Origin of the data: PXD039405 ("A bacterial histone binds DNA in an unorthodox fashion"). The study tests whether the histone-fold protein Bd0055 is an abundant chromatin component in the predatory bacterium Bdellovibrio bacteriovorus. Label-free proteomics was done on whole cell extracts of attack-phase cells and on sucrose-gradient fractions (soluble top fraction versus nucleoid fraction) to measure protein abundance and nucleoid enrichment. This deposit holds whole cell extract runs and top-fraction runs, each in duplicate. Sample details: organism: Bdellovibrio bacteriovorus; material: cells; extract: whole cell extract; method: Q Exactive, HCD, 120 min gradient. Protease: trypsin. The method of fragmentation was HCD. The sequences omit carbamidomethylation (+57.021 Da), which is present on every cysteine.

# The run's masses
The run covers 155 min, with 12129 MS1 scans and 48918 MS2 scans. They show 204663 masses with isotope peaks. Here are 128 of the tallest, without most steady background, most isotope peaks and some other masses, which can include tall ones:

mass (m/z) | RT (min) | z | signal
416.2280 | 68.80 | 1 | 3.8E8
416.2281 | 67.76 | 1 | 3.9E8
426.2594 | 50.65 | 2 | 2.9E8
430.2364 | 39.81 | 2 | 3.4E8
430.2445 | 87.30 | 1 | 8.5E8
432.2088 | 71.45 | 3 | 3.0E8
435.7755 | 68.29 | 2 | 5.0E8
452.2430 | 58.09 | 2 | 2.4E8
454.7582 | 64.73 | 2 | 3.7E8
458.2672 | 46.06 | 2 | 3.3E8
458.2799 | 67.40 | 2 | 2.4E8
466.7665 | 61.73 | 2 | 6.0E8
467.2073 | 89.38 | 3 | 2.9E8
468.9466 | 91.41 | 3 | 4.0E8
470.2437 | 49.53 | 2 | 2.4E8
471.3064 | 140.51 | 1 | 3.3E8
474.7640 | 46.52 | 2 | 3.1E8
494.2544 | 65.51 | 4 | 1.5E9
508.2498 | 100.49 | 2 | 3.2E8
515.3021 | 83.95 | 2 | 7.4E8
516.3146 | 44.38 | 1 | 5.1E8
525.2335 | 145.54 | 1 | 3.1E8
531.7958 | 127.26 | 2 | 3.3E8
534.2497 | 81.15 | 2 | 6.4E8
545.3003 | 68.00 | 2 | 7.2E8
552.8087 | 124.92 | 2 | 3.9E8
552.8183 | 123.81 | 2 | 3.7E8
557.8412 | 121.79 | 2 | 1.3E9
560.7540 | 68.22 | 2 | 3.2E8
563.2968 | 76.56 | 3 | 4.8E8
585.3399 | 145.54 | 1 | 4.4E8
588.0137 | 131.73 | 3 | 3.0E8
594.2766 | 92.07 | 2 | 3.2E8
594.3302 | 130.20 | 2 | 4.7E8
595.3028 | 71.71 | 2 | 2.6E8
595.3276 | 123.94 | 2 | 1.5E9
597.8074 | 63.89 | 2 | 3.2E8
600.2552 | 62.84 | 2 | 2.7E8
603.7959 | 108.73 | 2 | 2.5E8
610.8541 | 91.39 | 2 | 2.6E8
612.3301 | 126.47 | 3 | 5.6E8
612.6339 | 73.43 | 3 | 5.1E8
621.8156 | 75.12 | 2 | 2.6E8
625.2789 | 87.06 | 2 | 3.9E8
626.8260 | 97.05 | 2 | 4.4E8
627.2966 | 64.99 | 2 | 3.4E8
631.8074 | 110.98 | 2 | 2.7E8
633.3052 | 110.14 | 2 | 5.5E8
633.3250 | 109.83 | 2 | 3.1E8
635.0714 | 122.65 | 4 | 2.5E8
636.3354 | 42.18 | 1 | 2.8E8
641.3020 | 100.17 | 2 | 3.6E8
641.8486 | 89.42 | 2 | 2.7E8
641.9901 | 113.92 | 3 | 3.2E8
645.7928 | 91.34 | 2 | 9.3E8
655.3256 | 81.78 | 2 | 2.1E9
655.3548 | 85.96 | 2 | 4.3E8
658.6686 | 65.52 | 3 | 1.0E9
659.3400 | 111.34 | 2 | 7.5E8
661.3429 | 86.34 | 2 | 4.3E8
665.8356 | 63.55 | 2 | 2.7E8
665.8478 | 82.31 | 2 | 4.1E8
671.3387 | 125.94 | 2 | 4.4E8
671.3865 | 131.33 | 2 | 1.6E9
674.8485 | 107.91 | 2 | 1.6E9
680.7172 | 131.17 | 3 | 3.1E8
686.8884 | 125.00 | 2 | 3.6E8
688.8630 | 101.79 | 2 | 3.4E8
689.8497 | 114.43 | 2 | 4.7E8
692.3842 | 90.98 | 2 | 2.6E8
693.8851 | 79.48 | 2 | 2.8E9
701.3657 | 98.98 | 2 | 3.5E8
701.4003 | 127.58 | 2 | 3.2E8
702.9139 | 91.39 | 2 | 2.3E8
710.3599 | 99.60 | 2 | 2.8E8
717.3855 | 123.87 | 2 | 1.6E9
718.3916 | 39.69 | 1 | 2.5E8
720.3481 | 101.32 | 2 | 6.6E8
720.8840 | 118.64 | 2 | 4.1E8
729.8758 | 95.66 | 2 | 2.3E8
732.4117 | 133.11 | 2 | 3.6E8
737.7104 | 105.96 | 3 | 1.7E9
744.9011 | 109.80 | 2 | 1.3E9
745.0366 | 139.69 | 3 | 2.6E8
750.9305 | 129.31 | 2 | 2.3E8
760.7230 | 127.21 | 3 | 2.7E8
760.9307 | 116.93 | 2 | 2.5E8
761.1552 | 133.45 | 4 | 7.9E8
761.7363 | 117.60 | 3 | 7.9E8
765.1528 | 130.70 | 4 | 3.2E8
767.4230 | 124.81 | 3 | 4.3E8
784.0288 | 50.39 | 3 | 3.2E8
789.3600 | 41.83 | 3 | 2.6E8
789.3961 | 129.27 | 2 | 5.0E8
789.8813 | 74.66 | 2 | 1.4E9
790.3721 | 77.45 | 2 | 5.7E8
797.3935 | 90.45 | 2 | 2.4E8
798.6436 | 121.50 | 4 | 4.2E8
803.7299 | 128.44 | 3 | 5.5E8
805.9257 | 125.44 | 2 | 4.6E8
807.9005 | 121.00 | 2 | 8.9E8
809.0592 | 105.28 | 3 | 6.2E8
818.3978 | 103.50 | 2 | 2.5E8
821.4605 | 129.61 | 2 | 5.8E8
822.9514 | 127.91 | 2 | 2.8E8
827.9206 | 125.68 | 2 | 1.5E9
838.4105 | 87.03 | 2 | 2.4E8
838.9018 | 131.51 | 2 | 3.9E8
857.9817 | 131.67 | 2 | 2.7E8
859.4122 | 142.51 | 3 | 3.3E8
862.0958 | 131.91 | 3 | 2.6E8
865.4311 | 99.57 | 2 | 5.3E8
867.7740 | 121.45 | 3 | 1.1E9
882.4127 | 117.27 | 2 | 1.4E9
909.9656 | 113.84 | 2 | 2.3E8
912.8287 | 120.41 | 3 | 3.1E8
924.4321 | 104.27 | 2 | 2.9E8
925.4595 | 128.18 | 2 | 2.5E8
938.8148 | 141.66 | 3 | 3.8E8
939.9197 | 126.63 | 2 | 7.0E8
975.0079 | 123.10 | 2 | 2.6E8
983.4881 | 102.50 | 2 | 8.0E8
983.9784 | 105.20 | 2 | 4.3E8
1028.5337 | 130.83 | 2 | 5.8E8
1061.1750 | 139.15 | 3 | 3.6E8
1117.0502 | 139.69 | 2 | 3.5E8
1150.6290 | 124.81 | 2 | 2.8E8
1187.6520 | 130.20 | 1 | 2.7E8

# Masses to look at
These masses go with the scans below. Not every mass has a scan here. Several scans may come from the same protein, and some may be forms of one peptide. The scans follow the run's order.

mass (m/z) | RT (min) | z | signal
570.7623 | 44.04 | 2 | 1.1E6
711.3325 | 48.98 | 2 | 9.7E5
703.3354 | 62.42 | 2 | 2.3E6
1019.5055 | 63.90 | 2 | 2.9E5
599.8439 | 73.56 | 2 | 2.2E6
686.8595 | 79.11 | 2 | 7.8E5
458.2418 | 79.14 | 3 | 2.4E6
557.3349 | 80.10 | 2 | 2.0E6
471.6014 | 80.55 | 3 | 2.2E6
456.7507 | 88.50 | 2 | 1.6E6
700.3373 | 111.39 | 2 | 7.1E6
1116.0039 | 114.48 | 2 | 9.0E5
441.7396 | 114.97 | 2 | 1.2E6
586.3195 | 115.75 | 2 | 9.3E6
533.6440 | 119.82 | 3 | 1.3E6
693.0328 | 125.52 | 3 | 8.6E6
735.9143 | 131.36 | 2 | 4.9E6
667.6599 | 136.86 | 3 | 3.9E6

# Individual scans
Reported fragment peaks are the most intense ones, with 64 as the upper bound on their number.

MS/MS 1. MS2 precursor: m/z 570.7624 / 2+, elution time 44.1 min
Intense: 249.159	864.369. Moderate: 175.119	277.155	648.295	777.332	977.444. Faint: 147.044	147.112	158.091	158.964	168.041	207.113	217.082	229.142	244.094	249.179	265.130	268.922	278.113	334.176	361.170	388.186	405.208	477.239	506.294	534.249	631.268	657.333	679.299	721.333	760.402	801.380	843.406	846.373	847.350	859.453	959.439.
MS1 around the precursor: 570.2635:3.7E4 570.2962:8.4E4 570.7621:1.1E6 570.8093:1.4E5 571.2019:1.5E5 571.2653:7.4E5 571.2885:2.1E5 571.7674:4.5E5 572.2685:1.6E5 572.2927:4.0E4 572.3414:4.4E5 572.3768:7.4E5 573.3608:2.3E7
Rank 1: YLSENETER [very strong, 99%]
From: Uncharacterized protein (Bd1687, Q6MME7)
Peak assignments:
175.119: y1 +R
405.208: y3 +TE
534.249: y4 +E
648.295: y5 +N
777.332: y6 +E
864.369: y7 +S
977.444: y8 +L
277.155: b2 +YL
158.091: y1-NH3
388.186: y3-NH3
631.268: y5-NH3
847.350: y7-NH3
959.439: y8-H2O
249.159: a2
217.082: internal-SE
244.094: internal-EN

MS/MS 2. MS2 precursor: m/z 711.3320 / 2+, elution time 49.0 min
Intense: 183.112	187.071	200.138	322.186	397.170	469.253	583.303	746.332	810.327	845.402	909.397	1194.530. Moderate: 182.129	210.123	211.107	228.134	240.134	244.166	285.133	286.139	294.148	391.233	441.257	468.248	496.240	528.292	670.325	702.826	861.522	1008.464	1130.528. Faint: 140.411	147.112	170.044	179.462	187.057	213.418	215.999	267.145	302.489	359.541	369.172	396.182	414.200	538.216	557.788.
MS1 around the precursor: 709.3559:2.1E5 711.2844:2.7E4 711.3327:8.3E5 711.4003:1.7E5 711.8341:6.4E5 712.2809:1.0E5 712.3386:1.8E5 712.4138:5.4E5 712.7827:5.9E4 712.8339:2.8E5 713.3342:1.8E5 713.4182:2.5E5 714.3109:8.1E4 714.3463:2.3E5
Rank 1: QVGEVVGNTDEM(+15.99)K [very strong, 99%]
From: Uncharacterized protein (Bd1687, Q6MME7)
Peak assignments:
147.112: y1 +K
294.148: y2 +M(+15.99)
538.216: y4 +DE
810.327: y7 +GNT
909.397: y8 +V
1008.464: y9 +V
1194.530: y11 +GE
228.134: b2 +QV
414.200: b4 +GE
746.332: y7-CH4SO
845.402: y8-CH4SO
1130.528: y11-CH4SO
210.123: b2-H2O
211.107: b2-NH3
267.145: b3-H2O
397.170: b4-NH3
496.240: b5-NH3
200.138: a2
286.139: internal-VGE

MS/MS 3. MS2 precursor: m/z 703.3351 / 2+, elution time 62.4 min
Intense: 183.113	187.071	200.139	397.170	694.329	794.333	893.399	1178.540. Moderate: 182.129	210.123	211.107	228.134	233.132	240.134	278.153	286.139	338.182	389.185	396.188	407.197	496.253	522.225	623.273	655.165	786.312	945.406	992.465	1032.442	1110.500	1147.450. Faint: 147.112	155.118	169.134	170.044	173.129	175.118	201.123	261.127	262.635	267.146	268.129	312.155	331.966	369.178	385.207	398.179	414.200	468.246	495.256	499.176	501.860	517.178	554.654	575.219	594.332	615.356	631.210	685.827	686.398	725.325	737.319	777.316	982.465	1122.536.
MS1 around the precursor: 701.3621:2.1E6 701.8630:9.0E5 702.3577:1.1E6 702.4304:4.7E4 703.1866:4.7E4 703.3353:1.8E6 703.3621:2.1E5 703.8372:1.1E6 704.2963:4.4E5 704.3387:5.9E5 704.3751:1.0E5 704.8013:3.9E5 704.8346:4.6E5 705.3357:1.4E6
Relative to scan 2, this peptide measures about 15.99 Da lighter. Shared peaks include that scan's b2, b4 and y1. Shifted by that mass: scan 2's y2 to 278.153, y4 to 522.225, y7 to 794.333, y8 to 893.399, y9 to 992.465.
Rank 1: QVGEVVGNTDEMK [very strong, 99%]
From: Uncharacterized protein (Bd1687, Q6MME7)
Peak assignments:
147.112: y1 +K
278.153: y2 +M
407.197: y3 +E
522.225: y4 +D
623.273: y5 +T
737.319: y6 +N
794.333: y7 +G
893.399: y8 +V
992.465: y9 +V
1178.540: y11 +GE
228.134: b2 +QV
414.200: b4 +GE
261.127: y2-NH3
389.185: y3-H2O
777.316: y7-NH3
210.123: b2-H2O
211.107: b2-NH3
267.146: b3-H2O
268.129: b3-NH3
396.188: b4-H2O
397.170: b4-NH3
495.256: b5-H2O
594.332: b6-H2O
982.465: b10-NH3
1110.500: b11-H2O
200.139: a2
694.329: parent-H2O(2+)
187.071: internal-GE
286.139: internal-VGE
385.207: internal-VGEV

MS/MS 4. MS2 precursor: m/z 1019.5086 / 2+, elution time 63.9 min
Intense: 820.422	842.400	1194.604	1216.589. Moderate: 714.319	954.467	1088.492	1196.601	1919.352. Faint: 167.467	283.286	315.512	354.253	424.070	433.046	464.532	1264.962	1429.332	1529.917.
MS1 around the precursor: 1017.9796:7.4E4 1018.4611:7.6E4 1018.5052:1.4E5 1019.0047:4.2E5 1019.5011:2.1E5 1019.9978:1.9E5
Rank 1: no confident match

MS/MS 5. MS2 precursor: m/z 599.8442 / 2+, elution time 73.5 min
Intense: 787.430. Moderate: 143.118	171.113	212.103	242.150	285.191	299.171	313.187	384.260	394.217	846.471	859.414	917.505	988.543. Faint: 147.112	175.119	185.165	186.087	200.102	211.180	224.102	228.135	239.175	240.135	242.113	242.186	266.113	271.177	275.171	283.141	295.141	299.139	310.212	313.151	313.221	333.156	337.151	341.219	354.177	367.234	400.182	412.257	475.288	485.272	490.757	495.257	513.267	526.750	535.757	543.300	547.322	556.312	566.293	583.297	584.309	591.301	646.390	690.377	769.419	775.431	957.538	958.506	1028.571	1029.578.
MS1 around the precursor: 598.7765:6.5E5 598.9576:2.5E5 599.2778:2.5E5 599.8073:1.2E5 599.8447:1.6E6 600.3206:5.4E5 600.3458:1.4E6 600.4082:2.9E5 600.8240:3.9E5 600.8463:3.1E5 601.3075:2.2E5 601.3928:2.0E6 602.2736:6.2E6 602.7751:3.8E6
Rank 1: VAAGIPGSASLAGK [very strong, 99%]
From: ADP-heptose:LPS heptosyltransferase II (rfaF, Q6MMW9)
Peak assignments:
147.112: y1 +K
275.171: y3 +AG
475.288: y5 +SL
690.377: y8 +GSA
787.430: y9 +P
394.217: y9(2+)
957.538: y11 +GI
1028.571: y12 +A
171.113: b2 +VA
242.150: b3 +A
299.171: b4 +G
412.257: b5 +I
769.419: y9-H2O
143.118: a2
271.177: a4
384.260: a5
200.102: internal-AAG
224.102: internal-PGS-H2O
242.113: internal-PGS
313.151: internal-PGSA
313.187: internal-AAGI
400.182: internal-PGSAS
513.267: internal-PGSASL
1029.578: y12 isotope
Probable second peptide in the scan: NPAAAEVTSALR [z=2] - y1 175.119, b2 212.103, b3 283.141, b4 354.177, y5 547.322, y6 646.390, y7 775.431, y8 846.471, y9 917.505, y10 988.543

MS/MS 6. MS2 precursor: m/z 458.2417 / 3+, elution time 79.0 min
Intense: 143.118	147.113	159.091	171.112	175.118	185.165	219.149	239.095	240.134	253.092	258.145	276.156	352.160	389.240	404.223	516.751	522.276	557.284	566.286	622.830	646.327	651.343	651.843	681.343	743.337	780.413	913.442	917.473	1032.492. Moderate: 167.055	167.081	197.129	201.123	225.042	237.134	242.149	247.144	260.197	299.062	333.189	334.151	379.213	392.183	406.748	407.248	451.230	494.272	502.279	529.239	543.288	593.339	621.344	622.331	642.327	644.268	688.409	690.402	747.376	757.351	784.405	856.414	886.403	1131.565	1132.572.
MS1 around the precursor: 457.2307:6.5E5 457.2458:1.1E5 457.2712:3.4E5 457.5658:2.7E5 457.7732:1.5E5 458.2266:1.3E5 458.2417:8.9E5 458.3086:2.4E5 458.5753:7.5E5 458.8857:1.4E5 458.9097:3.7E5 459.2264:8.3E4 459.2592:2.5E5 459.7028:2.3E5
Rank 1: AGIVDHVYEIEK [very strong, 99%]
From: ADP-heptose:LPS heptosyltransferase II (rfaF, Q6MMW9)
Peak assignments:
147.113: y1 +K
276.156: y2 +E
389.240: y3 +I
681.343: y5 +YE
780.413: y6 +V
917.473: y7 +H
1032.492: y8 +D
516.751: y8(2+)
1131.565: y9 +V
566.286: y9(2+)
622.830: y10(2+) +I
651.343: y11(2+) +G
242.149: b3 +AGI
258.145: y2-H2O
557.284: y9-H2O(2+)
642.327: y11-H2O(2+)
352.160: internal-VDH
392.183: internal-VYE
451.230: internal-VDHV
529.239: internal-HVYE
651.843: y11(2+) isotope
1132.572: y9 isotope

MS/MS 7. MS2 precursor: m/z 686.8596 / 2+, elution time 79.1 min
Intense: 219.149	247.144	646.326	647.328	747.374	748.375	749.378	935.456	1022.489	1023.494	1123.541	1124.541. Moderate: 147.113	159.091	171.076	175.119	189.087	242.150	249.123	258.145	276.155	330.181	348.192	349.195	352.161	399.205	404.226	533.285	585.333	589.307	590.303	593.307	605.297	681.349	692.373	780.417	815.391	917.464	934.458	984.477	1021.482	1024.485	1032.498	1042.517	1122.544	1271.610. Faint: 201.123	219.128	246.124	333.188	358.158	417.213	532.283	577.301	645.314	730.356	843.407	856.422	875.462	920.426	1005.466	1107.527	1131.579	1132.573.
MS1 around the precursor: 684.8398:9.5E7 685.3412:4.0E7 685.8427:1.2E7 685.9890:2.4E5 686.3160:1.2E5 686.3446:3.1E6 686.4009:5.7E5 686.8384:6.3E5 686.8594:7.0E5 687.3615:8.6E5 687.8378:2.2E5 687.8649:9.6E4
The same neutral mass as scan 6, in a different charge state and at about the same time. The peaks in common include scan 6's b3, y1, y2, y5, y6 and y8.
Rank 1: AGIVDHVYEIEK [strong, 90%]
From: ADP-heptose:LPS heptosyltransferase II (rfaF, Q6MMW9)
Peak assignments:
147.113: y1 +K
276.155: y2 +E
681.349: y5 +YEI
780.417: y6 +V
1032.498: y8 +DH
242.150: b3 +AGI
593.307: b6 +VDH
692.373: b7 +V
984.477: b9 +YE
258.145: y2-H2O

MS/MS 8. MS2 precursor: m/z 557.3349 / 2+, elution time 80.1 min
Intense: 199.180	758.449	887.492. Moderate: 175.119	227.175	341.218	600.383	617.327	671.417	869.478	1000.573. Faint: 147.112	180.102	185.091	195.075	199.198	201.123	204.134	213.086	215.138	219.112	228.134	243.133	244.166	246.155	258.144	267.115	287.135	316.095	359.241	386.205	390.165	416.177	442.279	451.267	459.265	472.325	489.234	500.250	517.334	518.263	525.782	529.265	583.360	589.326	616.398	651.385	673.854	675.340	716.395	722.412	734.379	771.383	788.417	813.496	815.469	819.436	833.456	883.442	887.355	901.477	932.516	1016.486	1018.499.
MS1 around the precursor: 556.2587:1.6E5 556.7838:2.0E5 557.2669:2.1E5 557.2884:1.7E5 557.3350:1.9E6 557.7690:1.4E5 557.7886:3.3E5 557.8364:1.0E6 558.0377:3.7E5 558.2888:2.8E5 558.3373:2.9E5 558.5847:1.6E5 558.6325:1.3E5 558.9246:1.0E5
Rank 1: IIESAQLIAR [very strong, 99%]
From: ADP-heptose:LPS heptosyltransferase II (rfaF, Q6MMW9)
Peak assignments:
175.119: y1 +R
246.155: y2 +A
359.241: y3 +I
472.325: y4 +L
600.383: y5 +Q
671.417: y6 +A
758.449: y7 +S
887.492: y8 +E
1000.573: y9 +I
227.175: b2 +II
583.360: y5-NH3
869.478: y8-H2O
199.180: a2
215.138: internal-IE-CO
243.133: internal-IE
287.135: internal-SAQ
416.177: internal-ESAQ

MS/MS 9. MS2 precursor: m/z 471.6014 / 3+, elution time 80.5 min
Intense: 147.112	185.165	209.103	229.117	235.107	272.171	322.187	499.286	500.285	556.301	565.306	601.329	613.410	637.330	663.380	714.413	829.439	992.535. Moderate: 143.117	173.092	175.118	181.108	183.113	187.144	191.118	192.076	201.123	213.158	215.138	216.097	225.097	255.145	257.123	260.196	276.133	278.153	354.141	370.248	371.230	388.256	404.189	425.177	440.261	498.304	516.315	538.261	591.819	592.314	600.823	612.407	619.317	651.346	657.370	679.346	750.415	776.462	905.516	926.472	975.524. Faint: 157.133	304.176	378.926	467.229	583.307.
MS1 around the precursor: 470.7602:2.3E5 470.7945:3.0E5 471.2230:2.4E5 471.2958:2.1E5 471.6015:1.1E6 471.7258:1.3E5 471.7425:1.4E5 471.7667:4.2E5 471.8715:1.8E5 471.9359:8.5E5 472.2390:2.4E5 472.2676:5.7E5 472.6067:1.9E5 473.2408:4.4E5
Rank 1: VLAHSELFQQLK [very strong, 99%]
From: ADP-heptose:LPS heptosyltransferase II (rfaF, Q6MMW9)
Peak assignments:
147.112: y1 +K
260.196: y2 +L
388.256: y3 +Q
516.315: y4 +Q
663.380: y5 +F
776.462: y6 +L
905.516: y7 +E
992.535: y8 +S
565.306: y9(2+) +H
600.823: y10(2+) +A
657.370: y11(2+) +L
213.158: b2 +VL
637.330: b6
750.415: b7 +L
371.230: y3-NH3
498.304: y4-H2O
499.286: y4-NH3
975.524: y8-NH3
556.301: y9-H2O(2+)
591.819: y10-H2O(2+)
592.314: y10-NH3(2+)
619.317: b6-H2O
185.165: a2
322.187: internal-LAH
354.141: internal-HSE
425.177: internal-AHSE

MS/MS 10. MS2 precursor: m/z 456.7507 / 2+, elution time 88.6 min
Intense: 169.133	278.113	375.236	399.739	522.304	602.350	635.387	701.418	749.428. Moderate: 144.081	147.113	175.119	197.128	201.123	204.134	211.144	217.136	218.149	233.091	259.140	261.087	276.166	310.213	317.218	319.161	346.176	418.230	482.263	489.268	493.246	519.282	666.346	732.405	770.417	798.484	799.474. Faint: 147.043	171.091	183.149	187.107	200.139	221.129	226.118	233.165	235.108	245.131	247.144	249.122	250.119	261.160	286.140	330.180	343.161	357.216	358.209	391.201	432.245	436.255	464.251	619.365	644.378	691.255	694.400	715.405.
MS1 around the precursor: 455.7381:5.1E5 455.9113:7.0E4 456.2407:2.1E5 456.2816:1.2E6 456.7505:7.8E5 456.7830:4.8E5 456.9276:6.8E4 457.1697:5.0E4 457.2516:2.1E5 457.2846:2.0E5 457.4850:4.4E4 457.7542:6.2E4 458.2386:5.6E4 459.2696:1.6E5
Rank 1: YNLFVTR [very strong, 99%]
From: Uncharacterized protein (Bd1687, Q6MME7)
Peak assignments:
175.119: y1 +R
276.166: y2 +T
375.236: y3 +V
522.304: y4 +F
635.387: y5 +L
749.428: y6 +N
278.113: b2 +YN
391.201: b3 +L
259.140: y2-NH3
358.209: y3-NH3
732.405: y6-NH3
261.087: b2-NH3
250.119: a2
Probable second peptide in the scan: IPVLGDVAK [z=2] - y1 147.113, b2 211.144, y2 218.149, b3 310.213, y3 317.218, y4 432.245, y5 489.268, y6 602.350, y7 701.418

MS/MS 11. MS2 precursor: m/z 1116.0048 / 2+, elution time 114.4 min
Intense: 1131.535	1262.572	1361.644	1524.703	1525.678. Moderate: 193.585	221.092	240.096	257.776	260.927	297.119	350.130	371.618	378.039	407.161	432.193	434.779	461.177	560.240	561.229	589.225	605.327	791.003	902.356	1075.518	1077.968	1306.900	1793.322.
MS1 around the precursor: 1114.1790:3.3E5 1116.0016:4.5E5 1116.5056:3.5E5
Rank 1: EQGYEVYVMGGPGEETLSER as its M+1 isotope [strong, 90%]
From: ADP-heptose:LPS heptosyltransferase II (rfaF, Q6MMW9)
Peak assignments:
605.327: y5
1131.535: y11
1262.572: y12 +M
1361.644: y13 +V
1524.703: y14 +Y
240.096: b2-H2O
297.119: b3-H2O
589.225: b5-H2O
221.092: internal-GY

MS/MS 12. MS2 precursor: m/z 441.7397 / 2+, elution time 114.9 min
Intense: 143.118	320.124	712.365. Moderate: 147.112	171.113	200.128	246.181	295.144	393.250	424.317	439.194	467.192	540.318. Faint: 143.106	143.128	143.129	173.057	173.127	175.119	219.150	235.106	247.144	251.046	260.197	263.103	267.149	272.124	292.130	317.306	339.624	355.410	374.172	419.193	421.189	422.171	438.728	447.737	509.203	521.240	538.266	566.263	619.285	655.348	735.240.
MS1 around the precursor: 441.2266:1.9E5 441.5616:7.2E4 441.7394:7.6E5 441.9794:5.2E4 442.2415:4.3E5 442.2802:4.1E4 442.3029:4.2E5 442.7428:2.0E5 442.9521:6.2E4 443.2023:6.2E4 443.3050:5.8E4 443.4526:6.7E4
Rank 1: GLGDFFVK [very strong, 99%]
From: ADP-heptose:LPS heptosyltransferase II (rfaF, Q6MMW9)
Peak assignments:
147.112: y1 +K
246.181: y2 +V
393.250: y3 +F
540.318: y4 +F
655.348: y5 +D
712.365: y6 +G
171.113: b2 +GL
619.285: b6-H2O
143.118: a2
173.057: internal-GD
219.150: internal-FV-CO
235.106: internal-DF-CO
247.144: internal-FV
263.103: internal-DF
267.149: internal-FF-CO
295.144: internal-FF
320.124: internal-GDF
467.192: internal-GDFF

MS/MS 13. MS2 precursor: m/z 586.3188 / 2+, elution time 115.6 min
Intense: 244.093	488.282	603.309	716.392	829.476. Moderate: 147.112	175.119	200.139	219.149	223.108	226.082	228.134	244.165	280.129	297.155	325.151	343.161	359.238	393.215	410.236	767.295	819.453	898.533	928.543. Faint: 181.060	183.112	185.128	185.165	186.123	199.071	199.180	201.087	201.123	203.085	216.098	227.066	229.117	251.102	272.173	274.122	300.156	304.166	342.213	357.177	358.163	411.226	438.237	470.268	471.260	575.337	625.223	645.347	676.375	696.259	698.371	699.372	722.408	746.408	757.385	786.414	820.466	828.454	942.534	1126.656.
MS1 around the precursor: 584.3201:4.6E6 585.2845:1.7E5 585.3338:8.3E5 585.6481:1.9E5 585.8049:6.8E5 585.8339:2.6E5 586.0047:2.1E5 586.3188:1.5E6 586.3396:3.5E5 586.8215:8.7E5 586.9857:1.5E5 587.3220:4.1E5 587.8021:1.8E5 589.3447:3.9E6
Rank 1: ENVILDELAR [very strong, 99%]
From: Uncharacterized protein (Bd1687, Q6MME7)
Peak assignments:
175.119: y1 +R
359.238: y3 +LA
488.282: y4 +E
603.309: y5 +D
716.392: y6 +L
829.476: y7 +I
928.543: y8 +V
244.093: b2 +EN
343.161: b3 +V
342.213: y3-NH3
470.268: y4-H2O
471.260: y4-NH3
699.372: y6-NH3
226.082: b2-H2O
227.066: b2-NH3
325.151: b3-H2O
438.237: b4-H2O
216.098: a2
185.128: internal-LA
201.123: internal-LD-CO
229.117: internal-LD
358.163: internal-LDE

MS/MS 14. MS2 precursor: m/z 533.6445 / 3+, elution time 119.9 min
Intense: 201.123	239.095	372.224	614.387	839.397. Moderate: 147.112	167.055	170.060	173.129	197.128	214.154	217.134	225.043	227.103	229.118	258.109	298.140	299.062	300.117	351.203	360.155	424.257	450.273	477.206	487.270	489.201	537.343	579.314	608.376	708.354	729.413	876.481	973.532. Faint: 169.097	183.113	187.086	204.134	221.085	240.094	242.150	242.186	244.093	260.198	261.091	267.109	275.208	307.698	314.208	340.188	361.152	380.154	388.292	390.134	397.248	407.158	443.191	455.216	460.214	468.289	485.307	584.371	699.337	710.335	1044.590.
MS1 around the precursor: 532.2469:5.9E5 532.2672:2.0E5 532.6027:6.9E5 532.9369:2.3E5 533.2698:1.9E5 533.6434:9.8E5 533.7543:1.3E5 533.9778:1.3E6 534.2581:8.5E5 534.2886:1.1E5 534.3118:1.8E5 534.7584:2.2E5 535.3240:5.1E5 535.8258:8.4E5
Rank 1: QLSLLAPFDPELKK [very strong, 99%]
From: ADP-heptose:LPS heptosyltransferase II (rfaF, Q6MMW9)
Peak assignments:
147.112: y1 +K
275.208: y2 +K
388.292: y3 +L
614.387: y5 +PE
307.698: y5(2+)
729.413: y6 +D
876.481: y7 +F
973.532: y8 +P
487.270: y8(2+)
242.150: b2 +QL
424.257: b4-H2O
537.343: b5-H2O
608.376: b6-H2O
214.154: a2
314.208: internal-LSL
340.188: internal-PEL
360.155: internal-PFD
455.216: internal-DPEL
699.337: internal-PFDPEL
Probable second peptide in the scan: DIMEEVGFK [z=2] - b2 229.118, y3 351.203, y4 450.273, b4 489.201, y5 579.314, y6 708.354, y7 839.397

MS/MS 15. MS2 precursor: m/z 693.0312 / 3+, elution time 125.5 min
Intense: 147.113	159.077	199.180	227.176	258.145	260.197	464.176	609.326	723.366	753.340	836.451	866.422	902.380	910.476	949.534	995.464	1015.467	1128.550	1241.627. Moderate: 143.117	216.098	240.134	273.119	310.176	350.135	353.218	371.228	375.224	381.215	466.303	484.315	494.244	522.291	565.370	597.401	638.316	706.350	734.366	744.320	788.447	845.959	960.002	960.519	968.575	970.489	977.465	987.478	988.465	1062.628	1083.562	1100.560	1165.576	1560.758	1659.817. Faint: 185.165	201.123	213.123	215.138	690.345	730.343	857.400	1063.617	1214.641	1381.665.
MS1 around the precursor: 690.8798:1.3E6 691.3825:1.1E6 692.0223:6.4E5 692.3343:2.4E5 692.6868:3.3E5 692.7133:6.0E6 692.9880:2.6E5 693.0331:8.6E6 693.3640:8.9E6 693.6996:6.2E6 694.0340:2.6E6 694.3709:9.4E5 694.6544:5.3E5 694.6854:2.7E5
Rank 1: SAVEDERDIILLNSFDIK [very strong, 99%]
From: Uncharacterized protein (Bd1687, Q6MME7)
Peak assignments:
147.113: y1 +K
260.197: y2 +I
375.224: y3 +D
522.291: y4 +F
609.326: y5 +S
723.366: y6 +N
836.451: y7 +L
949.534: y8 +L
1062.628: y9 +I
788.447: y13(2+)
845.959: y14(2+) +D
910.476: y15(2+) +E
960.002: y16(2+) +V
159.077: b2 +SA
258.145: b3 +V
902.380: b8
1015.467: b9 +I
1128.550: b10 +I
1241.627: b11 +L
240.134: b3-H2O
987.478: a9
1100.560: a10
350.135: internal-SFD
464.176: internal-NSFD
Probable second peptide in the scan: IIGSIIVSQGIEIDEQAYK [z=3] - b2 227.176, y2 310.176, b4 371.228, y3 381.215, b5 484.315, b6 597.401, y5 638.316, y6 753.340, y7 866.422, b10 968.575, y8 995.464, y10 1165.576

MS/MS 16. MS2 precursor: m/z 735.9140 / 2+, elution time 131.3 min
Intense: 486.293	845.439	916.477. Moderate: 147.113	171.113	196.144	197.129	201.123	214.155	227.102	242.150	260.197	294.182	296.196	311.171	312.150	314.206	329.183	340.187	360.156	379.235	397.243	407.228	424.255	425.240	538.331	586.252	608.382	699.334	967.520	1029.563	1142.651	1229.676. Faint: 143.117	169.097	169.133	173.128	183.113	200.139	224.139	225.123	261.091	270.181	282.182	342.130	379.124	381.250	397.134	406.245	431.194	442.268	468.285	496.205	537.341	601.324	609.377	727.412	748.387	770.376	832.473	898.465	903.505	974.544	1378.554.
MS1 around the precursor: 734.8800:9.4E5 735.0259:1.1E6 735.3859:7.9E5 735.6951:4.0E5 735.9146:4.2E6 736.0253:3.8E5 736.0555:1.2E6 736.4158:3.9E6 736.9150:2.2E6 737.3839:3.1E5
Against scan 14, this peptide measures about 128.10 Da lighter. Recurring here: that scan's b2 and y1. Shifted by that mass: that scan's y3 to 260.197 (y2 here), y5 to 486.293 (y4 here), y6 to 601.324 (y5 here), y7 to 748.387 (y6 here), y8 to 845.439 (y7 here).
Rank 1: QLSLLAPFDPELK [very strong, 99%]
From: ADP-heptose:LPS heptosyltransferase II (rfaF, Q6MMW9)
Peak assignments:
147.113: y1 +K
260.197: y2 +L
486.293: y4 +PE
601.324: y5 +D
748.387: y6 +F
845.439: y7 +P
916.477: y8 +A
1029.563: y9 +L
1142.651: y10 +L
1229.676: y11 +S
242.150: b2 +QL
329.183: b3 +S
442.268: b4 +L
468.285: y4-H2O
898.465: y8-H2O
224.139: b2-H2O
225.123: b2-NH3
311.171: b3-H2O
424.255: b4-H2O
425.240: b4-NH3
537.341: b5-H2O
538.331: b5-NH3
608.382: b6-H2O
967.520: b9-H2O
214.155: a2
169.097: internal-AP
173.128: internal-LS-CO
183.113: internal-LS-H2O
201.123: internal-LS
227.102: internal-PE
282.182: internal-LAP
296.196: internal-LSL-H2O
314.206: internal-LSL
340.187: internal-PEL
342.130: internal-DPE
360.156: internal-PFD
431.194: internal-APFD
586.252: internal-PFDPE
699.334: internal-PFDPEL

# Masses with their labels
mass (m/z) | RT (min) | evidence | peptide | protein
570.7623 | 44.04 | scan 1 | YLSENETER | Uncharacterized protein (Q6MME7)
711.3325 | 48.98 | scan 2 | QVGEVVGNTDEM(+15.99)K | Uncharacterized protein (Q6MME7)
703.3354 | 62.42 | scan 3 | QVGEVVGNTDEMK | Uncharacterized protein (Q6MME7)
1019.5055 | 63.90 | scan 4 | unknown | -
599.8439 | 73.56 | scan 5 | VAAGIPGSASLAGK | rfaF
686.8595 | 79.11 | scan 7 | AGIVDHVYEIEK | rfaF
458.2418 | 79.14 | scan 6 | AGIVDHVYEIEK | rfaF
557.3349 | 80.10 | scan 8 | IIESAQLIAR | rfaF
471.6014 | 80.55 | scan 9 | VLAHSELFQQLK | rfaF
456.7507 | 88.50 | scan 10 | YNLFVTR | Uncharacterized protein (Q6MME7)
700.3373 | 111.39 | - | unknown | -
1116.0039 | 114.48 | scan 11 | EQGYEVYVMGGPGEETLSER as its M+1 isotope | rfaF
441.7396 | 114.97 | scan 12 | GLGDFFVK | rfaF
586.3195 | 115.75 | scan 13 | ENVILDELAR | Uncharacterized protein (Q6MME7)
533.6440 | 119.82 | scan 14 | QLSLLAPFDPELKK | rfaF
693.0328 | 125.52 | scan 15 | SAVEDERDIILLNSFDIK | Uncharacterized protein (Q6MME7)
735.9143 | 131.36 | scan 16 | QLSLLAPFDPELK | rfaF
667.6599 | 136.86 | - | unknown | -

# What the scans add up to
- Scans 1, 2, 3, 10, 13 and 15: 5 peptides of Uncharacterized protein (Bd1687, Q6MME7). These scans cover residues 33-41, 48-65, 82-94, 119-125 and 174-183 of its 272 residues.
- Scans 5, 6, 7, 8, 9, 11, 12, 14 and 16: 8 peptides of ADP-heptose:LPS heptosyltransferase II (rfaF, Q6MMW9). These scans cover residues 41-60, 130-143, 178-189, 230-263 and 266-275 of its 363 residues.